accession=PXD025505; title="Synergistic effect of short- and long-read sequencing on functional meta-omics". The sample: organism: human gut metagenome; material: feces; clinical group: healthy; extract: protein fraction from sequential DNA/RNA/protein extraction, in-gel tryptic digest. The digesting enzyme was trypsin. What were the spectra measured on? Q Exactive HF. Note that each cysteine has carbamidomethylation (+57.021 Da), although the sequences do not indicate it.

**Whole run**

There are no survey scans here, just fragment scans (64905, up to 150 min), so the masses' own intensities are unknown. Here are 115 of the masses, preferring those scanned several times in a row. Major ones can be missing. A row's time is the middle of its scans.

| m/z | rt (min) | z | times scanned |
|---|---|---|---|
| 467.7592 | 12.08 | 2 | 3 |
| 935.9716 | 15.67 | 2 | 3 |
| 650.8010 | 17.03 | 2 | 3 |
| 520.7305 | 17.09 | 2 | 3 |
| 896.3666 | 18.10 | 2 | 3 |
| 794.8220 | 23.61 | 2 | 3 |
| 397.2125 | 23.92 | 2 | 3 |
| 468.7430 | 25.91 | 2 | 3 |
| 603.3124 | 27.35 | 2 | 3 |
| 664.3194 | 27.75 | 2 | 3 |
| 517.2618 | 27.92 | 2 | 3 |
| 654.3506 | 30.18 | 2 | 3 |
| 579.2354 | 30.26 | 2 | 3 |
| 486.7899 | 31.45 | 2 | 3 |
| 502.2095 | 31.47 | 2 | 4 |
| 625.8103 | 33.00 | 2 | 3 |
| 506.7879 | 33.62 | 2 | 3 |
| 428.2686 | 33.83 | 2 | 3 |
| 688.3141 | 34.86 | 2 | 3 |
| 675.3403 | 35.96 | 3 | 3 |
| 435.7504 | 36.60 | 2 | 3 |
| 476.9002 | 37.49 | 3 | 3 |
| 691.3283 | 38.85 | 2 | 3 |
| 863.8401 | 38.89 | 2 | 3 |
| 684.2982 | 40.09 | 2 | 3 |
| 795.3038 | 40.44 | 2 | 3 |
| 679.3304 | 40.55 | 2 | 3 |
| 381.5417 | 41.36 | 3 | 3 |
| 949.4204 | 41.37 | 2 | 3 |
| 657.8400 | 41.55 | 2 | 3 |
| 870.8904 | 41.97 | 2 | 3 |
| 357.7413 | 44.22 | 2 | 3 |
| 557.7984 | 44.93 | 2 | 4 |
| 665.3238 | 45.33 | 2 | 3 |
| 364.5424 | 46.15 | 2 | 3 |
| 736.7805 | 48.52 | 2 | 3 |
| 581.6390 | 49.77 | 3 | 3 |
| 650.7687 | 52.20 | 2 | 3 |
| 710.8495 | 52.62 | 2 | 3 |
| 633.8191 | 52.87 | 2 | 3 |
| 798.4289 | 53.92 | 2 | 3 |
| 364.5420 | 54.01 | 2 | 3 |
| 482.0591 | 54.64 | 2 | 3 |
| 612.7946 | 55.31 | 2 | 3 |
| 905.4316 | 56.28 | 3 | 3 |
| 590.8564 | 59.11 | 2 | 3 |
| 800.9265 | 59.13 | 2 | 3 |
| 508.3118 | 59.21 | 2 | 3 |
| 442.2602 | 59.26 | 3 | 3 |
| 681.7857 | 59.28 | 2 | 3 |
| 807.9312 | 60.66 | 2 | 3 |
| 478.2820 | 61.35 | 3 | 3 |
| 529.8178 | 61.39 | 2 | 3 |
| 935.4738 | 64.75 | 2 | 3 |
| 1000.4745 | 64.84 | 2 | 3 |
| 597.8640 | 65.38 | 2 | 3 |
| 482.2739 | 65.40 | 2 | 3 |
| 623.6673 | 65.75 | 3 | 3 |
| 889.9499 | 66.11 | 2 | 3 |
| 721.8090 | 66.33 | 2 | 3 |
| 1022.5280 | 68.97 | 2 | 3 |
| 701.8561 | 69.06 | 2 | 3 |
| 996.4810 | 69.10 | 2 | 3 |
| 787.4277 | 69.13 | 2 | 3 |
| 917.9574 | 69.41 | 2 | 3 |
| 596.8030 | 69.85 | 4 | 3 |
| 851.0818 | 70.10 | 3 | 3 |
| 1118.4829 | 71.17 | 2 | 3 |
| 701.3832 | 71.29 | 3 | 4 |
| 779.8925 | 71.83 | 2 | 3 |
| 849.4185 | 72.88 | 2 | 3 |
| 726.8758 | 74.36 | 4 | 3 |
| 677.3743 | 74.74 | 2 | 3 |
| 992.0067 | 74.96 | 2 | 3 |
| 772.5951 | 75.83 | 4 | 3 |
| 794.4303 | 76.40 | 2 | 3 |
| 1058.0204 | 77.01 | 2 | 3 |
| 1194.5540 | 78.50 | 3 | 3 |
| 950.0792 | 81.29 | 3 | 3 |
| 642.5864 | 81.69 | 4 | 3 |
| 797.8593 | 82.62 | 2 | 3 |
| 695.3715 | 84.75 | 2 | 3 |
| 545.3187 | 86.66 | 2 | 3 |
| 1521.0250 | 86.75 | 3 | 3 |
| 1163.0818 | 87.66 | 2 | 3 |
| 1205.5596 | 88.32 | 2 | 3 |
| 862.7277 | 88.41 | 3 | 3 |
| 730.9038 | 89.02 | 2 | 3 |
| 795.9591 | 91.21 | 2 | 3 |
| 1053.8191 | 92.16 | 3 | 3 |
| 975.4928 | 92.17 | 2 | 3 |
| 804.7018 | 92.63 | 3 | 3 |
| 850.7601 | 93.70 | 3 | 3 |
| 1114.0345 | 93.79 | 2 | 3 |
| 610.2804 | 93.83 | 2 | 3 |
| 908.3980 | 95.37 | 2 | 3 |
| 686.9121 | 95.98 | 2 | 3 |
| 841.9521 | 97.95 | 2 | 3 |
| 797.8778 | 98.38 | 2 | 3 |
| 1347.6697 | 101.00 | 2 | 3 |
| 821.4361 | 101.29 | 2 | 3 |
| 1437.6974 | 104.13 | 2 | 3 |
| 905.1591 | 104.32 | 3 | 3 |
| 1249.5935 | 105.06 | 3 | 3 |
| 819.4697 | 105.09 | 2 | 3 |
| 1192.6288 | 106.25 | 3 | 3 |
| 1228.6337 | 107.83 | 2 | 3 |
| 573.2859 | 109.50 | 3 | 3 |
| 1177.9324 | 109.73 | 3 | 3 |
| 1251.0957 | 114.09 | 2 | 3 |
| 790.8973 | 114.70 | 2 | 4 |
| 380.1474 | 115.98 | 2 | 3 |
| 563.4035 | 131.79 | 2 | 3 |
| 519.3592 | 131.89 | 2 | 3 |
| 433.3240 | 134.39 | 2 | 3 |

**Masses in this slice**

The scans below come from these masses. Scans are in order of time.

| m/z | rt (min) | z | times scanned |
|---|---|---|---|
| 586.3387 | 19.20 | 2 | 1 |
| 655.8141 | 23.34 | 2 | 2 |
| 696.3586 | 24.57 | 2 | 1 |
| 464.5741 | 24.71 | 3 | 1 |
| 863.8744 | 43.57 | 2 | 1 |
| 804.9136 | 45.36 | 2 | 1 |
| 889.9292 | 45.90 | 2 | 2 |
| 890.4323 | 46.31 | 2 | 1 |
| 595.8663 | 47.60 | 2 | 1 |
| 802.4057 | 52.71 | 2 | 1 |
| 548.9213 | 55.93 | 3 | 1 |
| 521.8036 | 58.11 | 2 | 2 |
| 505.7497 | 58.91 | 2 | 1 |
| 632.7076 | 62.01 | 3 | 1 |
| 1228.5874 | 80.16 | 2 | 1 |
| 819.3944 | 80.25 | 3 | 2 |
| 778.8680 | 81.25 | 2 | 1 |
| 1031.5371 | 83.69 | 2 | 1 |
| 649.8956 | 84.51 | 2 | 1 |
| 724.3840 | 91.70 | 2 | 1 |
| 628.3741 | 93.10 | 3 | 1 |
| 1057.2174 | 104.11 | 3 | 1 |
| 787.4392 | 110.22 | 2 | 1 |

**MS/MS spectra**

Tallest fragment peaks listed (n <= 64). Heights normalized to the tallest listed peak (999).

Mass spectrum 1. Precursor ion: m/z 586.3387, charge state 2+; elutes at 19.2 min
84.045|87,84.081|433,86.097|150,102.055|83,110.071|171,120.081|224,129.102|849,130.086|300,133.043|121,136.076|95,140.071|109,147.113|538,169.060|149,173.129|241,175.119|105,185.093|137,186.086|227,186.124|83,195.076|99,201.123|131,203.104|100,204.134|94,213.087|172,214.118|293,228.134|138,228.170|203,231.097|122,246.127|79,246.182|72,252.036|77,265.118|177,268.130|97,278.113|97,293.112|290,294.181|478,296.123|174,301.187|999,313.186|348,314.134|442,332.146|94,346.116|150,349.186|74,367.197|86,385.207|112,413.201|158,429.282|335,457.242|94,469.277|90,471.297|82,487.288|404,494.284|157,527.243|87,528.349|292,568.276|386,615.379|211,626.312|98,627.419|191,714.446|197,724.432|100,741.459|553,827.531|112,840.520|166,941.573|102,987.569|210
Labelled peaks:
y1 +K	147.113
y2 +G	204.134
y3 +P	301.187
y4 +K	429.282
y5 +V	528.349
y6 +V	627.419
y7 +N	741.459
y8 +V	840.520
y9 +T	941.573
y9++	471.297
b2 +ET	231.097
b3 +T	332.146
y1-H2O	129.102
y1-NH3	130.086
y2-H2O	186.124
y7-NH3	724.432
b2-H2O	213.087
b3-H2O	314.134
b4-H2O	413.201
b5-H2O	527.243
b6-H2O	626.312
a1	102.055
a2	203.104
internal VNV	313.186
imm E-H2O	84.045
imm K-NH3	84.081
What it could be:
  ETTVNVVKPGK (0.99)

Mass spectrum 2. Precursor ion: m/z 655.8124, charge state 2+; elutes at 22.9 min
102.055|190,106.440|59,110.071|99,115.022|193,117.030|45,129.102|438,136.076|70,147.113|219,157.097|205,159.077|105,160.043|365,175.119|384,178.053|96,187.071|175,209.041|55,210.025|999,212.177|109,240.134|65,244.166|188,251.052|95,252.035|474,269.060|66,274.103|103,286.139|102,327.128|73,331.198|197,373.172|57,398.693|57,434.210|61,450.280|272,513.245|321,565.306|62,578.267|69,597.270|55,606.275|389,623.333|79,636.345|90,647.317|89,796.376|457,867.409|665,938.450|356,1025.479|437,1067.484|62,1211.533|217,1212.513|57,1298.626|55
Labelled peaks:
y1 +R	175.119
y3 +KF	450.280
y4 +D	565.306
y5 +A	636.345
y6 +C	796.376
y6++	398.693
y7 +A	867.409
y7++	434.210
y8 +A	938.450
y9 +S	1025.479
y9++	513.245
y11 +GE	1211.533
y11++	606.275
b2 +VG	157.097
b3 +E	286.139
b4 +S	373.172
y11-H2O++	597.270
a2	129.102
internal SA	159.077
internal GE	187.071
internal GES	274.103
imm E	102.055
What it could be:
  VGESAACADKFR (0.99)

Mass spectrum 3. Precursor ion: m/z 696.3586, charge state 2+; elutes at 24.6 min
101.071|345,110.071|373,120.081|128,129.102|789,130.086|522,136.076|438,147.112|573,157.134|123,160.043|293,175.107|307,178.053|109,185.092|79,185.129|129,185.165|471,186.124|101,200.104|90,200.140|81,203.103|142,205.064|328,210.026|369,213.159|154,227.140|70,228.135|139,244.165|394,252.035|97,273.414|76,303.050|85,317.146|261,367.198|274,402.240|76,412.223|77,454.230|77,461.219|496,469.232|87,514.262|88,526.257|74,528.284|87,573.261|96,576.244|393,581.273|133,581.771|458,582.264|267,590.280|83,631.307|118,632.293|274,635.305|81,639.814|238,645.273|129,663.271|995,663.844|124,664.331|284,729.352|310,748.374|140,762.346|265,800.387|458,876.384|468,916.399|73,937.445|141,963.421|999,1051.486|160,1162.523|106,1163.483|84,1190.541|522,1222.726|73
Labelled peaks:
y1 +K	147.112
y3 +GY	367.198
y4 +F	514.262
y7 +GGT	729.352
y8 +A	800.387
y9 +H	937.445
y9++	469.232
y10 +N	1051.486
y10++	526.257
y11++ +Q	590.280
y12++ +V	639.814
b2 +IV	213.159
y1-H2O	129.102
y1-NH3	130.086
y11-NH3	1162.523
y11-H2O++	581.273
y11-NH3++	581.771
y12-NH3++	631.307
a2	185.165
imm Q	101.071
imm H	110.071
imm F	120.081
imm Y	136.076
What it could be:
  IVQNHAGGTFGYK (0.99)

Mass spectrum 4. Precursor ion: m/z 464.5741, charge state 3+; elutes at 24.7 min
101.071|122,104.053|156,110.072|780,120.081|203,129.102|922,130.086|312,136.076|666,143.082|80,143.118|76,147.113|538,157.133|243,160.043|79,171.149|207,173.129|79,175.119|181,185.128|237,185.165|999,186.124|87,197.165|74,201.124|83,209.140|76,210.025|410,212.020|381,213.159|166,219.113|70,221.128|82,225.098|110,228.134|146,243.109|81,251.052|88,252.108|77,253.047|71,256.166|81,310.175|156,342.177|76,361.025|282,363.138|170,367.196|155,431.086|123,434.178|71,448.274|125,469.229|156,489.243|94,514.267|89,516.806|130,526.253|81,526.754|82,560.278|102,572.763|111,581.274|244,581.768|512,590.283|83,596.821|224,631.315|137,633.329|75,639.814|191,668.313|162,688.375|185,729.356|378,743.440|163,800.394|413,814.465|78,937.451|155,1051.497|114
Same neutral mass as scan 3, in a different charge state and at about the same time. Recurring here: scan 3's y7, y8, y9, y9++, y10, y10++, y11++ and y12++.
Labelled peaks:
y1 +K	147.113
y2 +Y	310.175
y3 +G	367.196
y4 +F	514.267
y7 +GGT	729.356
y8 +A	800.394
y9 +H	937.451
y9++	469.229
y10 +N	1051.497
y10++	526.253
y11++ +Q	590.283
y12++ +V	639.814
b2 +IV	213.159
y1-H2O	129.102
y1-NH3	130.086
y11-H2O++	581.274
y11-NH3++	581.768
a2	185.165
internal VQ	228.134
internal QN	243.109
internal NH	252.108
internal VQN	342.177
imm Q	101.071
imm H	110.072
imm F	120.081
imm Y	136.076
y10++ 13C	526.754
What it could be:
  IVQNHAGGTFGYK (0.99)

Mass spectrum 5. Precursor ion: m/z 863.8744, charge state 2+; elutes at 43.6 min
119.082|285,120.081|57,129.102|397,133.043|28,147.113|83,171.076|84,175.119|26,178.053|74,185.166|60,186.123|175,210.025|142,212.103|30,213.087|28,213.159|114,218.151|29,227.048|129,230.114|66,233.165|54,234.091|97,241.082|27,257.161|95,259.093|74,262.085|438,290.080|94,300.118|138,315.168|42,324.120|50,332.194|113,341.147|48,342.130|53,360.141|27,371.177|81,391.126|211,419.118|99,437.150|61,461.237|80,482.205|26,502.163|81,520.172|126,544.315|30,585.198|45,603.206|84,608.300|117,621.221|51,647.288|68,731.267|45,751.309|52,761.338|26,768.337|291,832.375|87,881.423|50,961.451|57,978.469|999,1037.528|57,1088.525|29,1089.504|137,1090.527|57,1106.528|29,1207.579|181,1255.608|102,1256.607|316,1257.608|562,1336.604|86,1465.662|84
Labelled peaks:
y1 +K	147.113
y2 +A	218.151
y3 +N	332.194
y4 +E	461.237
y5 +F	608.300
y6 +C	768.337
y7 +I	881.423
y8 +P	978.469
y9 +Q	1106.528
y10 +T	1207.579
y11 +E	1336.604
y12 +E	1465.662
b2 +TC	262.085
b3 +E	391.126
b4 +E	520.172
b5 +T	621.221
y1-H2O	129.102
y3-NH3	315.168
y6-NH3	751.309
y8-NH3	961.451
y9-H2O	1088.525
y9-NH3	1089.504
b4-H2O	502.163
b5-H2O	603.206
b6-H2O	731.267
a2	234.091
internal TQ-H2O	212.103
internal TQ	230.114
internal EE-H2O	241.082
internal EE	259.093
internal CE	290.080
internal EET-H2O	342.130
internal EET	360.141
internal PIC	371.177
internal CFE	437.150
internal PICFE	647.288
imm F	120.081
imm C(cam)	133.043
What it could be:
  TCEETQPICFENAK (0.99)

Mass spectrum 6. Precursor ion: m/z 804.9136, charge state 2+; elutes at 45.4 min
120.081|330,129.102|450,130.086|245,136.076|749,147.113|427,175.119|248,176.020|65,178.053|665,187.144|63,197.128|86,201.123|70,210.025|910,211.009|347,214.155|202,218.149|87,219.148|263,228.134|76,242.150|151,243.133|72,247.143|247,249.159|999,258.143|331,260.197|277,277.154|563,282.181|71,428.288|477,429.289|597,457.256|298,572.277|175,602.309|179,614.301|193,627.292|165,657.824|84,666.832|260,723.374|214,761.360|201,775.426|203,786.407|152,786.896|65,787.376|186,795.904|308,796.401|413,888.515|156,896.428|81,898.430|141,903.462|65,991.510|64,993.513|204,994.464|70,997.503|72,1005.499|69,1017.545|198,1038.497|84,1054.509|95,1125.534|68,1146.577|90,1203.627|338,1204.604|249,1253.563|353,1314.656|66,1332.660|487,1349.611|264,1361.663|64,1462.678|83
Labelled peaks:
y1 +K	147.113
y2 +L	260.197
y6	775.426
y7 +I	888.515
y8 +E	1017.545
y9 +E	1146.577
y10 +G	1203.627
y10++	602.309
y11 +E	1332.660
y11++	666.832
y12++ +L	723.374
b2 +YL	277.154
b11	1349.611
b12 +L	1462.678
y1-H2O	129.102
y1-NH3	130.086
y11-H2O	1314.656
y11-H2O++	657.824
a2	249.159
precursor-H2O++	795.904
precursor-NH3++	796.401
internal LE	243.133
imm Y	136.076
What it could be:
  YLEGEEITREELK (0.99)

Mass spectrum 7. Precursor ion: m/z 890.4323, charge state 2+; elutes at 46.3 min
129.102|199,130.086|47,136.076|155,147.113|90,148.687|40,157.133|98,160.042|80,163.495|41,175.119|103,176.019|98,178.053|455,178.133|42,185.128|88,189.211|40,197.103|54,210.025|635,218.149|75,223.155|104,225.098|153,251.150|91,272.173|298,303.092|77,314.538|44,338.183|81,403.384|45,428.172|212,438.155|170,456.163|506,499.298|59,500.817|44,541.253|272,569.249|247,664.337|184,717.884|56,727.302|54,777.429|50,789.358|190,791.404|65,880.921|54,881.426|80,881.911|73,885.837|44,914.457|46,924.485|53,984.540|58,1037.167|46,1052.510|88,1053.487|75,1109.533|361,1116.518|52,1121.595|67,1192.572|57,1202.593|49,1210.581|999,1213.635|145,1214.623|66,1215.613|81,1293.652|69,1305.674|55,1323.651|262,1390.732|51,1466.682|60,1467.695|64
Labelled peaks:
y1 +K	147.113
y2 +A	218.149
y6	664.337
y7 +L	777.429
y8 +F	924.485
y13	1466.682
b2 +AL	185.128
b10	1116.518
y1-H2O	129.102
y1-NH3	130.086
y14-H2O++	789.358
a2	157.133
precursor-H2O++	881.426
precursor-NH3++	881.911
y13 13C	1467.695
What it could be:
  ALQ(+0.98)CGTSHFLGQNFAK (0.55)
  ALQCGTSHFLGQNFAK selected as M+1 (0.35)
Deamidation and a 13C precursor both add about 1 Da.

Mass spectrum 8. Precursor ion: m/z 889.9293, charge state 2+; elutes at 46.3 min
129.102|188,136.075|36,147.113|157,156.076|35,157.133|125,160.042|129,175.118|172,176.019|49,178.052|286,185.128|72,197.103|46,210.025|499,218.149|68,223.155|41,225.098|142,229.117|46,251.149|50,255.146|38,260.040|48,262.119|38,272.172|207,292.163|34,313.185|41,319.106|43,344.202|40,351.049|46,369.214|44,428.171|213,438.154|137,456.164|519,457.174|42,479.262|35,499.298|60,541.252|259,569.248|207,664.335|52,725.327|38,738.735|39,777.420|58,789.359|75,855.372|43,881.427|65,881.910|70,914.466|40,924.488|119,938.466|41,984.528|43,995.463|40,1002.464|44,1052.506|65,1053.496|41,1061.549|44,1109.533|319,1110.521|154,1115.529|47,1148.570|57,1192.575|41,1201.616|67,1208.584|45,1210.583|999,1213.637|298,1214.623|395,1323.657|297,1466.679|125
Labelled peaks:
y1 +K	147.113
y2 +A	218.149
y4 +NF	479.262
y6 +GQ	664.335
y7 +L	777.420
y8 +F	924.488
y9 +H	1061.549
y10 +S	1148.570
y13 +CGT	1466.679
b2 +AL	185.128
b3 +Q	313.185
b8	855.372
b10 +FL	1115.529
y1-H2O	129.102
y13-NH3++	725.327
y14-NH3++	789.359
a2	157.133
precursor-NH3++	881.427
What it could be:
  ALQCGTSHFLGQNFAK (0.90)

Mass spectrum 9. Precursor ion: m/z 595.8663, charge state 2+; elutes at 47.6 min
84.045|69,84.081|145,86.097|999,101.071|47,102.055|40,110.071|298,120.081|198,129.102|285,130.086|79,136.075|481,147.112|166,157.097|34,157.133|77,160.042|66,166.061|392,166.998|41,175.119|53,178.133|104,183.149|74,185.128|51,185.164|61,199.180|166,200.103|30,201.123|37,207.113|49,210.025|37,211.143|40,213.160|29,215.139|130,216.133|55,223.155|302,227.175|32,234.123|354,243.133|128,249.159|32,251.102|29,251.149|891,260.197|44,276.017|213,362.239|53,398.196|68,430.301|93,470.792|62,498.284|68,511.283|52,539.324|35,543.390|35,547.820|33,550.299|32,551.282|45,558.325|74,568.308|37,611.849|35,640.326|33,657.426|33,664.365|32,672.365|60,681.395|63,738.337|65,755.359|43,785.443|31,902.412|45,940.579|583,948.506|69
Labelled peaks:
y1 +K	147.112
y2 +I	260.197
y4 +GI	430.301
y5 +L	543.390
y6 +N	657.426
y9 +PSV	940.579
y9++	470.792
y10++ +H	539.324
b2 +LH	251.149
y1-H2O	129.102
y1-NH3	130.086
a2	223.155
internal II-CO	199.180
internal II	227.175
internal PSVNL	511.283
internal PSVNLG	568.308
imm K-NH3	84.081
imm L/I	86.097
imm H	110.071
What it could be:
  LHPSVNLGIIK (0.50)
  LHPSVNIGIIK (0.50)
I/L variants: identical fragment masses.

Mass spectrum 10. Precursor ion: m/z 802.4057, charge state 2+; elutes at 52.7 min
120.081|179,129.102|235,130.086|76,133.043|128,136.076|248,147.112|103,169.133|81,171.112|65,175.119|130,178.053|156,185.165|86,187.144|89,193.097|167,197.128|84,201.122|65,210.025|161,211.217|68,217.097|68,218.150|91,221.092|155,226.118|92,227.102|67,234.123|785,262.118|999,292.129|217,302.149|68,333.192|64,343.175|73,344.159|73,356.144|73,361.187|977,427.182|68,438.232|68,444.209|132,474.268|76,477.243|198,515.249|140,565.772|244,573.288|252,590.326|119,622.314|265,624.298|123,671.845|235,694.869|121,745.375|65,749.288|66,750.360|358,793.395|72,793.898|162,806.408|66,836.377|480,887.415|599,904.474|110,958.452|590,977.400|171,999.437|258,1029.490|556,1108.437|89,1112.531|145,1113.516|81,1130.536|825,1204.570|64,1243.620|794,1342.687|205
Labelled peaks:
y1 +R	175.119
y4 +SNT	477.243
y5 +I	590.326
y6 +C	750.360
y7 +H	887.415
y7++	444.209
y8 +A	958.452
y9 +A	1029.490
y9++	515.249
y10 +T	1130.536
y10++	565.772
y11 +L	1243.620
y11++	622.314
y12 +V	1342.687
y12++	671.845
y13++ +F	745.375
b2 +NF	262.118
b3 +V	361.187
b4 +L	474.268
y10-H2O	1112.531
y10-NH3	1113.516
b3-H2O	343.175
b3-NH3	344.159
a2	234.123
a3	333.192
precursor-H2O++	793.395
internal IS	201.122
imm F	120.081
imm C(cam)	133.043
What it could be:
  NFVLTAAHCISNTR (0.99)

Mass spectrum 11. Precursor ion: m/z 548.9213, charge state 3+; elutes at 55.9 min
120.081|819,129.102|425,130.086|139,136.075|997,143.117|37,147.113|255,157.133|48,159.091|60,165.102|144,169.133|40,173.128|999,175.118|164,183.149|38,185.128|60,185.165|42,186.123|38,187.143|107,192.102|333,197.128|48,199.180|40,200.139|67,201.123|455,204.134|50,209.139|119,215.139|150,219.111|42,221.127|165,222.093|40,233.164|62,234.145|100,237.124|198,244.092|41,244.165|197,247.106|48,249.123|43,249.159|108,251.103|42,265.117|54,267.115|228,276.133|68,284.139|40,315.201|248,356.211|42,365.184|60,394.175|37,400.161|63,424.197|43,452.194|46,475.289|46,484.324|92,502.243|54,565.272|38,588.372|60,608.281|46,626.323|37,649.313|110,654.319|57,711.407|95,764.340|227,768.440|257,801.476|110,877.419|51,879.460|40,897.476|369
Labelled peaks: none made
What it could be: no confident match

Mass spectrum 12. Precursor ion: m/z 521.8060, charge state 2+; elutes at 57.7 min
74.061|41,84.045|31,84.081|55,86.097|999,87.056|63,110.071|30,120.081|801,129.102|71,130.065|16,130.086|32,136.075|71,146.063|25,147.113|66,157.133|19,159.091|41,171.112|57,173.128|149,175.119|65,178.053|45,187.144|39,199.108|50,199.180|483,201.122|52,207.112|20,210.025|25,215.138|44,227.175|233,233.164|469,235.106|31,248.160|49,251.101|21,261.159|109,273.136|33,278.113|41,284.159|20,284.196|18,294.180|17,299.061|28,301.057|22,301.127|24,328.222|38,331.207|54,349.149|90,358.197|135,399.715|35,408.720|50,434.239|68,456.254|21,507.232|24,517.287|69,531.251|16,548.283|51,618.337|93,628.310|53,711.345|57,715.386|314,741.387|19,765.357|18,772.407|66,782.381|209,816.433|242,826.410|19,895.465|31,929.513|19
Labelled peaks:
y1 +R	175.119
y3 +GV	331.207
y4 +W	517.287
y5 +T	618.337
y6 +P	715.386
y6++	358.197
y7 +T	816.433
y7++	408.720
y8 +I	929.513
b2 +LI	227.175
b3 +T	328.222
y7-H2O++	399.715
y8-H2O++	456.254
a2	199.180
internal TP-CO	171.112
internal IT-CO	187.144
internal TP	199.108
internal IT	215.138
imm T	74.061
imm L/I	86.097
imm W	159.091
What it could be:
  LITPTWGVR (0.99)

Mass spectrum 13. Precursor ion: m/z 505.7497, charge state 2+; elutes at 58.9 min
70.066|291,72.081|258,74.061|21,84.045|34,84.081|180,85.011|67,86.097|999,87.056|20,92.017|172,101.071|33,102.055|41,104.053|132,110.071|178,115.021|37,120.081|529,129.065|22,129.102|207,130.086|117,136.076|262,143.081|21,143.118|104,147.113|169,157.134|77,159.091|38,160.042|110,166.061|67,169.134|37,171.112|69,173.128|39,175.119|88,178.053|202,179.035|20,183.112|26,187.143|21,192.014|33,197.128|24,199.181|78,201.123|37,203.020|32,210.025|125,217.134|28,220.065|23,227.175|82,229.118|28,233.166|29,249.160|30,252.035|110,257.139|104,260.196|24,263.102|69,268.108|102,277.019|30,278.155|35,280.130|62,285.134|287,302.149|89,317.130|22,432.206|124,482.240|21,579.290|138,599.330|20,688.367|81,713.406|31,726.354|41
Labelled peaks:
y1 +K	147.113
y2 +M	278.155
y4 +GF	482.240
y5 +P	579.290
y6 +F	726.354
b2 +FH	285.134
b3 +F	432.206
y1-H2O	129.102
y1-NH3	130.086
a2	257.139
internal FPG	302.149
imm P	70.066
imm K-NH3	84.081
imm M	104.053
imm H	110.071
imm F	120.081
What it could be:
  FHFPGFMK (0.99)

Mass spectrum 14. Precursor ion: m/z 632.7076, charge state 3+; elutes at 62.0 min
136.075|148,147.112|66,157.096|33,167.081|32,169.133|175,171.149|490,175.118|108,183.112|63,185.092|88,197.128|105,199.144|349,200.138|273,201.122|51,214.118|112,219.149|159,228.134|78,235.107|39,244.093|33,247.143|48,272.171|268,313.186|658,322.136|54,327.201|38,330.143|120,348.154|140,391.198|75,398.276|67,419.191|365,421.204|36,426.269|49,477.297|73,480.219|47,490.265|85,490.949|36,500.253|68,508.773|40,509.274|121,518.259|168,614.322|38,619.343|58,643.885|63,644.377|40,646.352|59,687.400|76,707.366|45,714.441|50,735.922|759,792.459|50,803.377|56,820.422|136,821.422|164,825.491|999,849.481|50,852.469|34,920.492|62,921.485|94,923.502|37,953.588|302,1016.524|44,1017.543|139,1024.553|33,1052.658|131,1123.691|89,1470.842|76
Labelled peaks:
y1 +R	175.118
y8	825.491
y9 +K	953.588
y9++	477.297
y10 +V	1052.658
y12++ +FS	643.885
y13++ +S	687.400
y14 +P	1470.842
y14++	735.922
y15++ +I	792.459
y16++ +N	849.481
b2 +VV	199.144
b3 +N	313.186
b4 +I	426.269
a2	171.149
a4	398.276
internal VG	157.096
internal PS-H2O	167.081
internal PS	185.092
internal NI-CO	200.138
internal VN	214.118
internal NI	228.134
internal SF	235.107
internal SFS	322.136
internal VNI	327.201
internal PSFS	419.191
internal SFSV	421.204
internal PSFSV	518.259
internal PSFSVK	646.352
What it could be:
  VVNIPSFSVKPGQIVGVR (0.99)

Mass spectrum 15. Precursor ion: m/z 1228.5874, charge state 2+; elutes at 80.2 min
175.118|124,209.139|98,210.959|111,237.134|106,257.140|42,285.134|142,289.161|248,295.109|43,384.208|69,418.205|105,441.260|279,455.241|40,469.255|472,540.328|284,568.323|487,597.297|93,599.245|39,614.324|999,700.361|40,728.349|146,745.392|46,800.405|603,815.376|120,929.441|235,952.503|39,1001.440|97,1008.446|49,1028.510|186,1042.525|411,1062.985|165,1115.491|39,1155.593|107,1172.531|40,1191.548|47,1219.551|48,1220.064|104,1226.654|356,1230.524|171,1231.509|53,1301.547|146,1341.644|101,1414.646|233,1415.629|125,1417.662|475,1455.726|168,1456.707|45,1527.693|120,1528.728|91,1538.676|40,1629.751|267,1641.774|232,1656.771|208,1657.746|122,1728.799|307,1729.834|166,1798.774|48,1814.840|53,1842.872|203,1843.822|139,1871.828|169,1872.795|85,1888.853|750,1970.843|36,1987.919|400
Labelled peaks:
y1 +R	175.118
y2 +N	289.161
y3 +E	418.205
y5 +PV	614.324
y6 +W	800.405
y7 +E	929.441
y8 +L	1042.525
y9 +I	1155.593
y10 +A	1226.654
y12 +ND	1455.726
y14 +GE	1641.774
y15 +S	1728.799
y16 +C	1888.853
y17 +V	1987.919
y18++ +H	1062.985
b4	469.255
b5 +V	568.323
b6 +C	728.349
b7 +S	815.376
b9 +GE	1001.440
b10 +N	1115.491
b11 +D	1230.524
b12 +A	1301.547
b13 +I	1414.646
b15 +LE	1656.771
b16 +W	1842.872
y5-NH3	597.297
y16-NH3	1871.828
a4	441.260
a5	540.328
a6	700.361
a16	1814.840
precursor-NH3++	1220.064
internal HV-CO	209.139
internal HV	237.134
internal FH-CO	257.140
internal FH	285.134
internal AFHV	455.241
What it could be:
  LAFHVCSGENDAILEWPVENR (0.99)
Probably co-isolated: YMFPMGTPDPEYPADASQNGIR [z=2] - b2 295.109, y7 745.392, y10 1028.510, y13 1417.662, y15 1629.751

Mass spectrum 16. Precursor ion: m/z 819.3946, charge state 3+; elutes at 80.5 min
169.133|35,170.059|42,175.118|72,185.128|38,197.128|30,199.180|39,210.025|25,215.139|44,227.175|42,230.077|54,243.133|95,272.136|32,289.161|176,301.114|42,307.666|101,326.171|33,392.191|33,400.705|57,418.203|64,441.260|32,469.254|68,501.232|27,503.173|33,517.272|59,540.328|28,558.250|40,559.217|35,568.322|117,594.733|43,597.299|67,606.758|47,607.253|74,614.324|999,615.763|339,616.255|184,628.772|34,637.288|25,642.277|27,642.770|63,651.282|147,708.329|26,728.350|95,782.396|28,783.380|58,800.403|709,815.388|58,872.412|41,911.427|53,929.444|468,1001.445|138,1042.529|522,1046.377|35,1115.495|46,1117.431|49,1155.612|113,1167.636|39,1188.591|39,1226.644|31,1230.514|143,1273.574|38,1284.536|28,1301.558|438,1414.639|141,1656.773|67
Same neutral mass as scan 15, at another charge and at about the same time. The peaks in common include scan 15's y2, y3, y5, y6, y7, y8, y9 and y10.
Labelled peaks:
y1 +R	175.118
y2 +N	289.161
y3 +E	418.203
y4 +V	517.272
y5 +P	614.324
y5++	307.666
y6 +W	800.403
y6++	400.705
y7 +E	929.444
y8 +L	1042.529
y9 +I	1155.612
y10 +A	1226.644
b2 +LA	185.128
b4 +FH	469.254
b5 +V	568.322
b6 +C	728.350
b7 +S	815.388
b8 +G	872.412
b9 +E	1001.445
b9++	501.232
b10 +N	1115.495
b10++	558.250
b11 +D	1230.514
b11++	615.763
b12 +A	1301.558
b12++	651.282
b13 +I	1414.639
b15 +LE	1656.773
y2-NH3	272.136
y5-NH3	597.299
y6-H2O	782.396
y6-NH3	783.380
y6-NH3++	392.191
y7-H2O	911.427
b11-H2O++	606.758
b11-NH3++	607.253
b12-NH3	1284.536
b12-H2O++	642.277
b12-NH3++	642.770
a4	441.260
a5	540.328
internal PV-CO	169.133
internal PV	197.128
internal IL-CO	199.180
internal LE-CO	215.139
internal IL	227.175
internal ND	230.077
internal LE	243.133
internal GEN	301.114
internal PVE	326.171
What it could be:
  LAFHVCSGENDAILEWPVENR (0.99)

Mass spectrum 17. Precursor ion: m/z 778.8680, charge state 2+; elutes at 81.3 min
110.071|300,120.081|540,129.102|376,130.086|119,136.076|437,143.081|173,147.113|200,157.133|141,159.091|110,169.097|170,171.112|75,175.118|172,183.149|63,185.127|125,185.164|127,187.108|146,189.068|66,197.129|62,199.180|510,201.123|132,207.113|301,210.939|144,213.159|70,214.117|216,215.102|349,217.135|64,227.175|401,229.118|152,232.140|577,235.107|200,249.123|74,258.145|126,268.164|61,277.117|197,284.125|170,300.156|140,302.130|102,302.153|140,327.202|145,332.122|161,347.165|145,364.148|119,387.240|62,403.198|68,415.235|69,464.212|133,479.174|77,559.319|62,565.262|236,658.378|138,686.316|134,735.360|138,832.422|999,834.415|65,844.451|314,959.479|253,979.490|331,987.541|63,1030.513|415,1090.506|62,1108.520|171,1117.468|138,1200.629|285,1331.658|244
Labelled peaks:
y1 +K	147.113
y4 +GME	464.212
y5 +T	565.262
y7 +GL	735.360
y8 +P	832.422
y9 +F	979.490
y10 +E	1108.520
b2 +VD	215.102
b3 +S	302.130
y1-H2O	129.102
y1-NH3	130.086
y2-H2O	258.145
y10-H2O	1090.506
b3-H2O	284.125
a2	187.108
internal PGL	268.164
internal SFE	364.148
internal LTGM	403.198
internal DSFE	479.174
imm F	120.081
What it could be:
  VDSFEFPGLTGMEK (0.99)

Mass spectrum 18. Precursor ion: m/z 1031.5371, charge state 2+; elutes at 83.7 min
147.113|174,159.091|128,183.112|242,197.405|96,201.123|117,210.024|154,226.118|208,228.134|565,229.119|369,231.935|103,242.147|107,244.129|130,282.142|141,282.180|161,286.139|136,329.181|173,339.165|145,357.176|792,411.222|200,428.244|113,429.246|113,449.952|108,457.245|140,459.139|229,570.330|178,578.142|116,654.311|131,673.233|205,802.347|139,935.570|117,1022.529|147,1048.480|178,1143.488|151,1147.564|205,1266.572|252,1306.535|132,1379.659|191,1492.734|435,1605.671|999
Labelled peaks:
y1 +K	147.113
y12	1266.572
y13 +I	1379.659
y14 +L	1492.734
b2 +N(+0.98)K	244.129
b4 +NV	457.245
b5 +I	570.330
b2-H2O	226.118
a4	429.246
precursor-H2O++	1022.529
What it could be:
  N(+0.98)KNVILIDDMVDTAGTITK (0.50)
  NKN(+0.98)VILIDDMVDTAGTITK (0.20)
Positional isomers that this scan does not fully resolve.

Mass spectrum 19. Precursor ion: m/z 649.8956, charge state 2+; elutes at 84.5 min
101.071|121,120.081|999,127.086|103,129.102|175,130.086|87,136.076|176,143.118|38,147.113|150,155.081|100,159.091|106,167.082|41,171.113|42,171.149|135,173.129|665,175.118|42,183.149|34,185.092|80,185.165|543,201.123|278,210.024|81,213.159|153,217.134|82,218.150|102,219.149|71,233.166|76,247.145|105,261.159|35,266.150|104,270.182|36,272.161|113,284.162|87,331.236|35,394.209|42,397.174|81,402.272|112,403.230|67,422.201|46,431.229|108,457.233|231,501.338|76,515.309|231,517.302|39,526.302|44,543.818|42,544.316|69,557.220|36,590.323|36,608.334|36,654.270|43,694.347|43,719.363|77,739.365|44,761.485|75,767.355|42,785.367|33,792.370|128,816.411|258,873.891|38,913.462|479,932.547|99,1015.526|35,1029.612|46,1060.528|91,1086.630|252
Labelled peaks:
y1 +K	147.113
y2 +A	218.150
y3 +L	331.236
y4 +A	402.272
y5 +V	501.338
y7 +IF	761.485
y9 +GN	932.547
y10 +P	1029.612
y10++	515.309
y11 +G	1086.630
y11++	543.818
b2 +IV	213.159
b3 +G	270.182
y1-H2O	129.102
y1-NH3	130.086
y2-NH3	201.123
a2	185.165
internal GP-CO	127.086
internal VA-CO	143.118
internal GP	155.081
internal VA	171.113
internal FV-CO	219.149
internal IF-CO	233.166
internal FV	247.145
internal IF	261.159
imm F	120.081
What it could be:
  IVGPGNIFVALAK (0.99)

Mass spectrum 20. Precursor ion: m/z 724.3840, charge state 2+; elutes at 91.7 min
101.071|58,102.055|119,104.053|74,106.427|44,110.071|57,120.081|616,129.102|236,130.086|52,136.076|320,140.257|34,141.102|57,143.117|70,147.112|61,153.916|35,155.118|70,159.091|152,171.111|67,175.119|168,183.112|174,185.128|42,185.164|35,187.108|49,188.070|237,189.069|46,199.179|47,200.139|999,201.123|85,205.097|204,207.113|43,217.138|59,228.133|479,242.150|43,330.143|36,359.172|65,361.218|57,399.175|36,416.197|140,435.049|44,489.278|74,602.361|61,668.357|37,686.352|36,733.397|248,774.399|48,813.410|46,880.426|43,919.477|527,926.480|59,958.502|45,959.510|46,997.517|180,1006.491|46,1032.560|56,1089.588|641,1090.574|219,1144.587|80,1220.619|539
Labelled peaks:
y1 +R	175.119
y3 +SV	361.218
y4 +Q	489.278
y5 +I	602.361
y6 +M	733.397
y7 +W	919.477
y8 +L	1032.560
y9 +G	1089.588
y10 +M	1220.619
b2 +NI	228.133
b3 +M	359.172
b4 +G	416.197
b4-NH3	399.175
a2	200.139
internal GL-CO	143.117
internal GL	171.111
internal SV	187.108
internal MG	189.069
internal IQ	242.150
imm Q	101.071
imm M	104.053
imm W	159.091
What it could be:
  NIMGLWMIQSVR (0.99)

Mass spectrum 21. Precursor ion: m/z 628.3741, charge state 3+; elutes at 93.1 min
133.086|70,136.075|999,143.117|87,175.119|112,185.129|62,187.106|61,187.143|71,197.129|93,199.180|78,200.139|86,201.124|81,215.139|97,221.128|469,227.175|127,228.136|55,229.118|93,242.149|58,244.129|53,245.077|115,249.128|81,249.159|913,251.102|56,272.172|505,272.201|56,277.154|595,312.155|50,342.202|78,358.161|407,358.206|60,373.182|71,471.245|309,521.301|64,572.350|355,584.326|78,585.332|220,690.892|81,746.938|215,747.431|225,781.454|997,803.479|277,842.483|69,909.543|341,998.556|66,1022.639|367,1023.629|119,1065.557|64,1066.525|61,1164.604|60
Labelled peaks:
y1 +R	175.119
y2 +P	272.172
y5 +IAE	585.332
y7 +PV	781.454
y8 +K	909.543
y9 +I	1022.639
y13++	746.938
y14++ +I	803.479
b2 +LY	277.154
a2	249.159
internal IA	185.129
internal PV	197.129
internal IL-CO	199.180
internal LD-CO	201.124
internal IL	227.175
internal LD	229.118
internal DE	245.077
internal ILD	342.202
internal LDE	358.161
internal ILDE	471.245
imm Y	136.075
What it could be:
  LYILDEIIKPVIAEPR selected as M+1 (0.99)

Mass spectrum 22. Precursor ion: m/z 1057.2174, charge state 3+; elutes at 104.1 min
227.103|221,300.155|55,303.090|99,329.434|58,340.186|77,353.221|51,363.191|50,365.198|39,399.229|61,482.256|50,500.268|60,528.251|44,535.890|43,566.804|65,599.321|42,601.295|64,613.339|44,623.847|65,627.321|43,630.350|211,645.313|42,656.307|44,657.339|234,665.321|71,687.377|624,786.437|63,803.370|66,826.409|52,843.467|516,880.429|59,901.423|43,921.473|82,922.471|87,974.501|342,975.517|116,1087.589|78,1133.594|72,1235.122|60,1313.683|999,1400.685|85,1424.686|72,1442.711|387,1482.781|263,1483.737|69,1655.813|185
Labelled peaks:
y3 +STR	363.191
y6 +PVA	630.350
y7 +G	687.377
b3 +ELG	300.155
b4 +V	399.229
b5 +T	500.268
b14	1400.685
y6-NH3	613.339
y21-NH3++	975.517
b5-H2O	482.256
What it could be:
  ELGVTPM(+15.99)ATWVAGALGGVDPKIMGIGPVASTR selected as M+2 (0.30)
  ELGVTPMATWVAGALGGVDPKIM(+15.99)GIGPVASTR selected as M+2 (0.25)
Positional isomers that this scan does not fully resolve.

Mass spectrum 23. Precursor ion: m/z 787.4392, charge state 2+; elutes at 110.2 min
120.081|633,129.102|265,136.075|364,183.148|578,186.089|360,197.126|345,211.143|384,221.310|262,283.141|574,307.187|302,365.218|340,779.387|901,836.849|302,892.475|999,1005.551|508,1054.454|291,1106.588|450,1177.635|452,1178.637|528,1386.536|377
Labelled peaks:
y7	779.387
y8 +L	892.475
y9 +I	1005.551
y10 +T	1106.588
y11 +A	1177.635
b2 +AN	186.089
b3 +P	283.141
internal PI-CO	183.148
internal PI	211.143
y11 13C	1178.637
What it could be:
  ANPIATILSAAMMLR selected as M+1 (0.99)

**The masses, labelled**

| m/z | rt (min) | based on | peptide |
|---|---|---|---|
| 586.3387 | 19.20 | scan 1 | ETTVNVVKPGK |
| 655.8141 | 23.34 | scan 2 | VGESAACADKFR |
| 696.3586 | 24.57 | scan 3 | IVQNHAGGTFGYK |
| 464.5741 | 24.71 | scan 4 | IVQNHAGGTFGYK |
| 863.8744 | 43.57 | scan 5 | TCEETQPICFENAK |
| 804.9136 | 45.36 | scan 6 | YLEGEEITREELK |
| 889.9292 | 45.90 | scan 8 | ALQCGTSHFLGQNFAK |
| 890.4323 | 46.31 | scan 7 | ALQ(+0.98)CGTSHFLGQNFAK (uncertain) |
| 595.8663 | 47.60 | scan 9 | LHPSVNLGIIK (I or L uncertain) |
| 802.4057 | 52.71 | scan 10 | NFVLTAAHCISNTR |
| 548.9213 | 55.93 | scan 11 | unassigned |
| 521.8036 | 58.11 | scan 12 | LITPTWGVR |
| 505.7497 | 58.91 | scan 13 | FHFPGFMK |
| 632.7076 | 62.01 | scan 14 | VVNIPSFSVKPGQIVGVR |
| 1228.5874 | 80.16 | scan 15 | LAFHVCSGENDAILEWPVENR |
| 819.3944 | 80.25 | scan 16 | LAFHVCSGENDAILEWPVENR |
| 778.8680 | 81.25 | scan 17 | VDSFEFPGLTGMEK |
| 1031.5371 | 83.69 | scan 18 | N(+0.98)KNVILIDDMVDTAGTITK (uncertain) |
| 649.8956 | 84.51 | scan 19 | IVGPGNIFVALAK |
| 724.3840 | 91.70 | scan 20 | NIMGLWMIQSVR |
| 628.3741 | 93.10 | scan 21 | LYILDEIIKPVIAEPR selected as M+1 |
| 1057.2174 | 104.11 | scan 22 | ELGVTPM(+15.99)ATWVAGALGGVDPKIMGIGPVASTR selected as M+2 (only a guess) |
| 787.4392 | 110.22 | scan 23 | ANPIATILSAAMMLR selected as M+1 |